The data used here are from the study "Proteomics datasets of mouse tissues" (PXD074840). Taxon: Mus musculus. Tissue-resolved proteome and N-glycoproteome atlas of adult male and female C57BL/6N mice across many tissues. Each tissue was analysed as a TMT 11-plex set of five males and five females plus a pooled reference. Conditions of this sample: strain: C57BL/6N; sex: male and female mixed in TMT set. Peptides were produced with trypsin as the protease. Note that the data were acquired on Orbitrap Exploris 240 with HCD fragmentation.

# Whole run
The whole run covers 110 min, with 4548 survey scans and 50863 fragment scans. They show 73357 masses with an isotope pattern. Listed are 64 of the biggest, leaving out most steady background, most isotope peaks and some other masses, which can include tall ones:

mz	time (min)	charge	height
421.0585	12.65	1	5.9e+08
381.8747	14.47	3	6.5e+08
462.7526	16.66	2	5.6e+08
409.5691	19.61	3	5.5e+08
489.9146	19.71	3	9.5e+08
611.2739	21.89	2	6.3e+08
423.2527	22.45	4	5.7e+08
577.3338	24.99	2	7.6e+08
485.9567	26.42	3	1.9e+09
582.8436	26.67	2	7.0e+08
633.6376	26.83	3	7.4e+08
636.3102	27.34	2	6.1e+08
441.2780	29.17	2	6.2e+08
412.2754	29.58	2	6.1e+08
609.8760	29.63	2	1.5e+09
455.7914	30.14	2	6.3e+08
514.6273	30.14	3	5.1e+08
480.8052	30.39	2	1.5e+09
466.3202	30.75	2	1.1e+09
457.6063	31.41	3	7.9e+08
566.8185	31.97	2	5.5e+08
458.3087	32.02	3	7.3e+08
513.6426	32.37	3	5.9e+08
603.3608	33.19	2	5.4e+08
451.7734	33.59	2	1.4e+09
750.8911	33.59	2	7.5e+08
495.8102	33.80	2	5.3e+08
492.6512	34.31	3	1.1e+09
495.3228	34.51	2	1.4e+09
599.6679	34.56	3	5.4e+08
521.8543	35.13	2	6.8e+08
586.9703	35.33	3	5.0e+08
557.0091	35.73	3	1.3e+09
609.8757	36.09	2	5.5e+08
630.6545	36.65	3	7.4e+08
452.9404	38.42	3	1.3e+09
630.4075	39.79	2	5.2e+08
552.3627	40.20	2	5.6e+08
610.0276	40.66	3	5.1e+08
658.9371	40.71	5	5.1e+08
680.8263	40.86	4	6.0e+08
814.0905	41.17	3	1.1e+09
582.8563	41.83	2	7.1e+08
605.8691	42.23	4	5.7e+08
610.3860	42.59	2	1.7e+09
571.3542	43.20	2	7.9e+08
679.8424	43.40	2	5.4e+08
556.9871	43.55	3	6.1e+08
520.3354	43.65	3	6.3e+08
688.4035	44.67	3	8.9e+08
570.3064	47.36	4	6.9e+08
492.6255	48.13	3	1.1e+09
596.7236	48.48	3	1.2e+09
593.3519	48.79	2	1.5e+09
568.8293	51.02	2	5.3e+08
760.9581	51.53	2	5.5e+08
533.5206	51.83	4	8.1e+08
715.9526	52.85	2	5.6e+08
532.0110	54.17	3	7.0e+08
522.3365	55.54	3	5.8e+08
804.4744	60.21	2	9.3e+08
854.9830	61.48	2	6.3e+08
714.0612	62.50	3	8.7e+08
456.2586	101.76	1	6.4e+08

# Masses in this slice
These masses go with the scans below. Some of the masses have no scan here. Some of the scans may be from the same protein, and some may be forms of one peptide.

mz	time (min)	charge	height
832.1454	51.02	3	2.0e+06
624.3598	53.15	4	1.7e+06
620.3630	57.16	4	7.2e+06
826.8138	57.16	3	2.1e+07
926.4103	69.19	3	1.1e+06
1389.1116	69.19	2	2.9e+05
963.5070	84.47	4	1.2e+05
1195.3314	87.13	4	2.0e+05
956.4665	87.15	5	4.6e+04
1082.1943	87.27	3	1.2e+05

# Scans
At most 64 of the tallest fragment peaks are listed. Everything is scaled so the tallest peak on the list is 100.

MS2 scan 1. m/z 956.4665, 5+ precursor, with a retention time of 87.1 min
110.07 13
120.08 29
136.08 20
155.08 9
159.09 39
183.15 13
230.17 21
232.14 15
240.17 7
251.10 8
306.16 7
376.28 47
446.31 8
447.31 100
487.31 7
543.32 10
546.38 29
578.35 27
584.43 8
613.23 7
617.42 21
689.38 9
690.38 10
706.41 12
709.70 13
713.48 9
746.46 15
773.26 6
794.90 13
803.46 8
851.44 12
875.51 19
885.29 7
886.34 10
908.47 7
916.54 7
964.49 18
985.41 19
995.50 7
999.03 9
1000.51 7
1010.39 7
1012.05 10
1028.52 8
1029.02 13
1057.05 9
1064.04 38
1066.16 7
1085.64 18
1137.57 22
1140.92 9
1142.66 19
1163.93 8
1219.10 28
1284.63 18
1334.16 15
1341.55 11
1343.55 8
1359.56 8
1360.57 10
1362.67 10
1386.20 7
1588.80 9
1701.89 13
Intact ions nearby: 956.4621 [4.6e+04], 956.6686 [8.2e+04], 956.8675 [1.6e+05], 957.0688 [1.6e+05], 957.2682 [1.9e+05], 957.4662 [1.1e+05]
Fragment ions:
376.28  y1 +K(+229.16)
447.31  y2 +A
578.35  y3 +M
706.41  y4 +Q
908.47  y6 +SD
995.50  y7 +S
1012.05  y14++
1010.39  b8
1359.56  b11 +FTT
689.38  y4-NH3
1341.55  b11-H2O
251.10  a2
584.43  int LLK(+229.16)
613.23  int PPC(+57.02)EE
713.48  int LLK(+229.16)E
773.26  int PPC(+57.02)EEC(+57.02)
110.07  imm(H)
120.08  imm(F)
136.08  imm(Y)
159.09  imm(W)
230.17  cleaved tag
1360.57  b11 iso1
Peptide matches:
  DYWTYHGSFTTPPC(+57.02)EEC(+57.02)IVWLLLK(+229.16)EPMTVSSDQMAK(+229.16) [fairly high]
Source protein: Carbonic anhydrase 3 (Ca3, P16015)

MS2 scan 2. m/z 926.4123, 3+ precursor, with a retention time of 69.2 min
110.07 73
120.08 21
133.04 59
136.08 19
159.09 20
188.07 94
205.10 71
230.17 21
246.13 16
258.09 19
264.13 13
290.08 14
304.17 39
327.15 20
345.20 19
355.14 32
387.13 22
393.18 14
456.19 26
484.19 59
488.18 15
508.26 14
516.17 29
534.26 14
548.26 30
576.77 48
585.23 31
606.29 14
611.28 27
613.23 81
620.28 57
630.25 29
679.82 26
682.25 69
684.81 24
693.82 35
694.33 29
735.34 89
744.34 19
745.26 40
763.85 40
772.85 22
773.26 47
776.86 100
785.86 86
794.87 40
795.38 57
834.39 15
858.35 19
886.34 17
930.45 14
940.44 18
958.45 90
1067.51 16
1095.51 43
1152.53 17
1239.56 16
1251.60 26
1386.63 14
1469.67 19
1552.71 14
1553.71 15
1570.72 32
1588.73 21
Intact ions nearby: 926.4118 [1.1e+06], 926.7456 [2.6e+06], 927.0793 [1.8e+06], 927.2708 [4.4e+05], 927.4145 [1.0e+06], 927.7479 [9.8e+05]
Fragment ions:
205.10  y1 +W
304.17  y2 +V
345.20  b1 +(+229.16)-D
508.26  b2 +Y
795.38  b4 +WT
958.45  b5 +Y
1095.51  b6 +H
548.26  b6++
1152.53  b7 +G
576.77  b7++
1239.56  b8 +S
620.28  b8++
1386.63  b9 +F
693.82  b9++
744.34  b10++ +T
1588.73  b11 +T
794.87  b11++
940.44  b5-H2O
611.28  b8-H2O++
684.81  b9-H2O++
1469.67  b10-H2O
735.34  b10-H2O++
1570.72  b11-H2O
785.86  b11-H2O++
834.39  b12-H2O++
930.45  a5
1067.51  a6
258.09  int PC(+57.02)
290.08  int C(+57.02)E
355.14  int PPC(+57.02)
387.13  int PC(+57.02)E
393.18  int GSFT
456.19  int TPPC(+57.02)
484.19  int PPC(+57.02)E
516.17  int PC(+57.02)EE
613.23  int PPC(+57.02)EE
773.26  int PPC(+57.02)EEC(+57.02)
110.07  imm(H)
120.08  imm(F)
133.04  imm(C(cam))
136.08  imm(Y)
159.09  imm(W)
230.17  cleaved tag
Peptide matches:
  (+229.16)-DYWTYHGSFTTPPC(+57.02)EEC(+57.02)IVW [high]
Source protein: Carbonic anhydrase 3 (Ca3, P16015)

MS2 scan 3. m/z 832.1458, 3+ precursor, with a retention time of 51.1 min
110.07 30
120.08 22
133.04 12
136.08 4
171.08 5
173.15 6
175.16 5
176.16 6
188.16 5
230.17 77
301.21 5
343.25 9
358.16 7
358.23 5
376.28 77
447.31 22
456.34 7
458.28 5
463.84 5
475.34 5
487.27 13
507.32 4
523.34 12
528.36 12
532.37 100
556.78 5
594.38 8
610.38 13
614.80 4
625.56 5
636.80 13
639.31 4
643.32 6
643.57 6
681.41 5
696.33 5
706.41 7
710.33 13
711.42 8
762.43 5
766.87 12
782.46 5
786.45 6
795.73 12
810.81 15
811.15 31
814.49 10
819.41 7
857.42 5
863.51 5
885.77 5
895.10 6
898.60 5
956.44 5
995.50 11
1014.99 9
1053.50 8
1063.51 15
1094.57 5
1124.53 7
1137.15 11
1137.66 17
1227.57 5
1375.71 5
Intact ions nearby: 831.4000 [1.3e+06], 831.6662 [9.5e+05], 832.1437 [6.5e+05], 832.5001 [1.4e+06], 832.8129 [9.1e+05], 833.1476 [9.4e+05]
Compared with scan 1, the neutral mass is about 2283.88 Da lighter. The peaks in common include that scan's y1, y2, y4 and y7.
Fragment ions:
376.28  y1 +K(+229.16)
447.31  y2 +A
706.41  y4 +QM
995.50  y7 +SSD
1094.57  y8 +V
343.25  b1 +(+229.16)-L
456.34  b2 +L
463.84  b4++ +LK(+229.16)
528.36  b5++ +E
1375.71  y11-CH4SO
810.81  parent-CH4SO+++
230.17  cleaved tag
811.15  parent-CH4SO+++ iso1
Peptide matches:
  (+229.16)-LLLK(+229.16)EPM(+15.99)TVSSDQMAK(+229.16) [medium]
  (+229.16)-LLLK(+229.16)EP(+15.99)MTVSSDQMAK(+229.16) [very low]
Too few site-determining ions to place the modification firmly.
Source protein: Carbonic anhydrase 3 (Ca3, P16015)

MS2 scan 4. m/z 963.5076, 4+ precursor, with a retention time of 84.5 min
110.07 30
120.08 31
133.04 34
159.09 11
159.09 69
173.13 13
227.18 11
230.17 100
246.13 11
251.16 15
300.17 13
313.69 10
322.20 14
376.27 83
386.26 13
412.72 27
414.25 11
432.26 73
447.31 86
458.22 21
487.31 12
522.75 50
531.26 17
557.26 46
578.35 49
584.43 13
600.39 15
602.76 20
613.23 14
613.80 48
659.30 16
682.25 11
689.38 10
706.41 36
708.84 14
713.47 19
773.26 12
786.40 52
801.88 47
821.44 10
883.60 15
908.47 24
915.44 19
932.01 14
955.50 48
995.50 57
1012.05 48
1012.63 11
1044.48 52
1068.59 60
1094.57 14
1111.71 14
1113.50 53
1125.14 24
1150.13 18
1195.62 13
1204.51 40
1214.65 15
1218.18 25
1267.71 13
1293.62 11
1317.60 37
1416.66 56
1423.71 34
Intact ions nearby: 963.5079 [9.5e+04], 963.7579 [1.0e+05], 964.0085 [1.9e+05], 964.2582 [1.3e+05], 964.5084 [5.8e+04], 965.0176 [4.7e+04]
Relative to scan 1, the neutral mass is about 927.29 Da lighter. The peaks in common include that scan's y1, y2, y3, y4, y6, y7 and y14++. Shifted by that mass: scan 1's b11 to 432.26 (b2 here).
Fragment ions:
376.27  y1 +K(+229.16)
447.31  y2 +A
578.35  y3 +M
706.41  y4 +Q
821.44  y5 +D
908.47  y6 +S
995.50  y7 +S
1094.57  y8 +V
1195.62  y9 +T
1423.71  y11 +PM
955.50  y13++ +K(+229.16)E
1012.05  y14++ +L
1068.59  y15++ +L
1125.14  y16++ +L
1218.18  y17++ +W
1267.71  y18++ +V
432.26  b2 +(+229.16)-TT
786.40  b5 +PPC(+57.02)
915.44  b6 +E
1044.48  b7 +E
1204.51  b8 +C(+57.02)
1317.60  b9 +I
1416.66  b10 +V
1150.13  b15++
1214.65  b16++ +E
689.38  y4-NH3
414.25  b2-H2O
227.18  int LL
300.17  int WL
487.31  int K(+229.16)E
584.43  int LLK(+229.16)
600.39  int LK(+229.16)E
613.23  int PPC(+57.02)EE
713.47  int LLK(+229.16)E
773.26  int PPC(+57.02)EEC(+57.02)
133.04  imm(C(cam))
159.09  imm(W)
230.17  cleaved tag
Peptide matches:
  (+229.16)-TTPPC(+57.02)EEC(+57.02)IVWLLLK(+229.16)EPMTVSSDQMAK(+229.16) [high]
Source protein: Carbonic anhydrase 3 (Ca3, P16015)

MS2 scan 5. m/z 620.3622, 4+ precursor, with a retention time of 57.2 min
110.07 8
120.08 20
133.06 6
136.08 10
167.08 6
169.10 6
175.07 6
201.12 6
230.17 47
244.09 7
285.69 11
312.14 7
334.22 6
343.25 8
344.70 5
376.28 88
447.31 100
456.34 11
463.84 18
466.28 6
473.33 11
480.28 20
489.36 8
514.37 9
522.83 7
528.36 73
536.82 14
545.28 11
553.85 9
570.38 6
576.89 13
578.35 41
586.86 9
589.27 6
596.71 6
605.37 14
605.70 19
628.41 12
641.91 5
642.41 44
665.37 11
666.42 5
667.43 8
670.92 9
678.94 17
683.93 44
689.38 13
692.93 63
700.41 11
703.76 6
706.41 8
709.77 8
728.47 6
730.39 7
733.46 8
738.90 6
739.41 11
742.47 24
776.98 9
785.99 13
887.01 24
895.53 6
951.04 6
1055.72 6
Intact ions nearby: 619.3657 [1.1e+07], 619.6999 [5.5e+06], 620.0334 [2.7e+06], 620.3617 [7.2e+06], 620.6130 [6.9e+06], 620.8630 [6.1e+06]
Relative to scan 4, the neutral mass is about 1372.58 Da lighter. The peaks in common include that scan's y1, y2, y3 and y4. Shifted by that mass, divided by the ion's charge: scan 4's b15++ to 463.84 (b4++ here), b16++ to 528.36 (b5++ here).
Fragment ions:
376.28  y1 +K(+229.16)
447.31  y2 +A
578.35  y3 +M
706.41  y4 +Q
343.25  b1 +(+229.16)-L
456.34  b2 +L
463.84  b4++ +LK(+229.16)
1055.72  b5 +E
528.36  b5++
576.89  b6++ +P
642.41  b7++ +M
692.93  b8++ +T
742.47  b9++ +V
785.99  b10++ +S
887.01  b12++ +SD
951.04  b13++ +Q
689.38  y4-NH3
683.93  b8-H2O++
733.46  b9-H2O++
776.98  b10-H2O++
175.07  int SS
201.12  int TV
244.09  int DQ
230.17  cleaved tag
Peptide matches:
  (+229.16)-LLLK(+229.16)EPMTVSSDQMAK(+229.16) [high]
Source protein: Carbonic anhydrase 3 (Ca3, P16015)

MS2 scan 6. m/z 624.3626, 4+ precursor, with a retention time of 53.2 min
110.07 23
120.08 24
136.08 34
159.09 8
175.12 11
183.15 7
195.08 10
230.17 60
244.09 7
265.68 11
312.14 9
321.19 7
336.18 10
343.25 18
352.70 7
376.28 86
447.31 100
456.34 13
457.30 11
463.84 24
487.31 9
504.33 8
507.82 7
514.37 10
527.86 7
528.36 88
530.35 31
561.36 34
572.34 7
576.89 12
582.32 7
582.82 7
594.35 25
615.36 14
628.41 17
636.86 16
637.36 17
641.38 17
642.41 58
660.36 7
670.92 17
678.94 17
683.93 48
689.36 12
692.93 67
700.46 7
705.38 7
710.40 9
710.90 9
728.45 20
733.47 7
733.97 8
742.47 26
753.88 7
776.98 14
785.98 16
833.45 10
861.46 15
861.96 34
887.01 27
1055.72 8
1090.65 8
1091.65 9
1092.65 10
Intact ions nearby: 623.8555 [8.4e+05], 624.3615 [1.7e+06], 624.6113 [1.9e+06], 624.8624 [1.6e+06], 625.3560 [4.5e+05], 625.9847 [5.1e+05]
Relative to scan 5, this peptide measures about 16.00 Da heavier. Shared peaks include scan 5's b6++, b7++, b8++, b9++, b10++, b12++, y1 and y2. Moved by the same mass: that scan's y3 to 594.35.
Fragment ions:
376.28  y1 +K(+229.16)
447.31  y2 +A
594.35  y3 +M(+15.99)
343.25  b1 +(+229.16)-L
456.34  b2 +L
463.84  b4++ +LK(+229.16)
1055.72  b5 +E
528.36  b5++
576.89  b6++ +P
642.41  b7++ +M
692.93  b8++ +T
742.47  b9++ +V
785.98  b10++ +S
887.01  b12++ +SD
530.35  y3-CH4SO
705.38  y4-NH3
683.93  b8-H2O++
733.47  b9-H2O++
776.98  b10-H2O++
244.09  int DQ
487.31  int K(+229.16)E
230.17  cleaved tag
733.97  b9-H2O++ iso1
Peptide matches:
  (+229.16)-LLLK(+229.16)EPMTVSSDQM(+15.99)AK(+229.16) [high]
Source protein: Carbonic anhydrase 3 (Ca3, P16015)

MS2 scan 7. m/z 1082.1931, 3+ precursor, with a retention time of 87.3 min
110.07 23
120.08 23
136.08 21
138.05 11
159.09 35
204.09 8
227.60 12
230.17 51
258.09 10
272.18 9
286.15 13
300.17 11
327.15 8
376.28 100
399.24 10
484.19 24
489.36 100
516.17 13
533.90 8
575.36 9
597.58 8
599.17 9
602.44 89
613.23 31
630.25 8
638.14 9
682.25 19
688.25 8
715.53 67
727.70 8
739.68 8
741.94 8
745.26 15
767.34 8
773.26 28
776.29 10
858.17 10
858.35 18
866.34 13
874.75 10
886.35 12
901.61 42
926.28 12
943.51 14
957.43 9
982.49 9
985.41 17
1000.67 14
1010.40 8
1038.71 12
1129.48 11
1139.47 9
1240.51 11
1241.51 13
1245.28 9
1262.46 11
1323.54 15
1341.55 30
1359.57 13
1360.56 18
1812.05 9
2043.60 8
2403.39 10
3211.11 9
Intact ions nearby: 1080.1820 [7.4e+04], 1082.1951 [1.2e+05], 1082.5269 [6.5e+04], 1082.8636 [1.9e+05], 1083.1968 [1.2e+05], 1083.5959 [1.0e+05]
Against scan 1, this peptide measures about 1533.74 Da lighter. The peaks in common include scan 1's b8, b11 and y1.
Fragment ions:
376.28  y1 +K(+229.16)
489.36  y2 +L
602.44  y3 +L
715.53  y4 +L
901.61  y5 +W
1000.67  y6 +V
943.51  y13++
866.34  b6
1010.40  b8 +GS
1359.57  b11 +FTT
1240.51  b10-H2O
1341.55  b11-H2O
258.09  int PC(+57.02)
272.18  int WL-CO
286.15  int VW
300.17  int WL
399.24  int IVW
484.19  int PPC(+57.02)E
516.17  int PC(+57.02)EE
613.23  int PPC(+57.02)EE
773.26  int PPC(+57.02)EEC(+57.02)
110.07  imm(H)
120.08  imm(F)
136.08  imm(Y)
159.09  imm(W)
230.17  cleaved tag
1241.51  b10-H2O iso1
1360.56  b11 iso1
Peptide matches:
  DYWTYHGSFTTPPC(+57.02)EEC(+57.02)IVWLLLK(+229.16) [fairly high]
Source protein: Carbonic anhydrase 3 (Ca3, P16015)

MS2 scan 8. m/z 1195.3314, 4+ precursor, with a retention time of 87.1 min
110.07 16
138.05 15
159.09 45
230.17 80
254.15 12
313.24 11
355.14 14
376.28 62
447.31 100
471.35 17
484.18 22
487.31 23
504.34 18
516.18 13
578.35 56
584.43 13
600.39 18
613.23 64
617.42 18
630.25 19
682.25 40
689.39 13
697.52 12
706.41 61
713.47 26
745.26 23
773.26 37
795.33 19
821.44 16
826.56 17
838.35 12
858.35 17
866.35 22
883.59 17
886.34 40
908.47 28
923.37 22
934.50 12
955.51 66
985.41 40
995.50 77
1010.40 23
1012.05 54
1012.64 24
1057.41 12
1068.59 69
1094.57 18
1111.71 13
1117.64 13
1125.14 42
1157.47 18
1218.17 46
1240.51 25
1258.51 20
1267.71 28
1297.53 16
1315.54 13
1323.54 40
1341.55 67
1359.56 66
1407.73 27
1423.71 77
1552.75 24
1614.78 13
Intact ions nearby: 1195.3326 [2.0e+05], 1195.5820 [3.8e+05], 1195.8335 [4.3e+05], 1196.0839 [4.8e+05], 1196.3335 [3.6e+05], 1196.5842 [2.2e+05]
Same neutral mass as scan 1, at another charge and at about the same time. The peaks in common include scan 1's b11, y1, y2, y3, y4, y6, y7 and y14++.
Fragment ions:
376.28  y1 +K(+229.16)
447.31  y2 +A
578.35  y3 +M
706.41  y4 +Q
821.44  y5 +D
908.47  y6 +S
995.50  y7 +S
1094.57  y8 +V
1423.71  y11 +PMT
1552.75  y12 +E
955.51  y13++ +K(+229.16)
1012.05  y14++ +L
1068.59  y15++ +L
1125.14  y16++ +L
1218.17  y17++ +W
1267.71  y18++ +V
866.35  b6
923.37  b7 +G
1010.40  b8 +S
1157.47  b9 +F
1258.51  b10 +T
1359.56  b11 +T
689.39  y4-NH3
1240.51  b10-H2O
1341.55  b11-H2O
1057.41  b17-H2O++
838.35  a6
355.14  int PPC(+57.02)
471.35  int LK(+229.16)
484.18  int PPC(+57.02)E
487.31  int K(+229.16)E
516.18  int PC(+57.02)EE
584.43  int LLK(+229.16)
600.39  int LK(+229.16)E
613.23  int PPC(+57.02)EE
697.52  int LLLK(+229.16)
713.47  int LLK(+229.16)E
773.26  int PPC(+57.02)EEC(+57.02)
110.07  imm(H)
159.09  imm(W)
230.17  cleaved tag
Peptide matches:
  DYWTYHGSFTTPPC(+57.02)EEC(+57.02)IVWLLLK(+229.16)EPMTVSSDQMAK(+229.16) [high]
Source protein: Carbonic anhydrase 3 (Ca3, P16015)

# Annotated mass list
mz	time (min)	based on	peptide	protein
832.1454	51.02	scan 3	(+229.16)-LLLK(+229.16)EPM(+15.99)TVSSDQMAK(+229.16) (site uncertain)	Ca3
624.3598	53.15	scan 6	(+229.16)-LLLK(+229.16)EPMTVSSDQM(+15.99)AK(+229.16)	Ca3
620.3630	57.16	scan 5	(+229.16)-LLLK(+229.16)EPMTVSSDQMAK(+229.16)	Ca3
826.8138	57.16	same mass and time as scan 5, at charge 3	(+229.16)-LLLK(+229.16)EPMTVSSDQMAK(+229.16)	Ca3
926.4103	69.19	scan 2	(+229.16)-DYWTYHGSFTTPPC(+57.02)EEC(+57.02)IVW	Ca3
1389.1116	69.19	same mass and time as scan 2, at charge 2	(+229.16)-DYWTYHGSFTTPPC(+57.02)EEC(+57.02)IVW	Ca3
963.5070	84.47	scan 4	(+229.16)-TTPPC(+57.02)EEC(+57.02)IVWLLLK(+229.16)EPMTVSSDQMAK(+229.16)	Ca3
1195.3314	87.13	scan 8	DYWTYHGSFTTPPC(+57.02)EEC(+57.02)IVWLLLK(+229.16)EPMTVSSDQMAK(+229.16)	Ca3
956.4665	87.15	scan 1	DYWTYHGSFTTPPC(+57.02)EEC(+57.02)IVWLLLK(+229.16)EPMTVSSDQMAK(+229.16)	Ca3
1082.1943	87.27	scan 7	DYWTYHGSFTTPPC(+57.02)EEC(+57.02)IVWLLLK(+229.16)	Ca3

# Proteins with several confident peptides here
- Scans 1, 2, 3, 4, 5, 6, 7 and 8: 5 peptides of Carbonic anhydrase 3 (Ca3, P16015). These scans cover residues 189-224 of its 260 residues.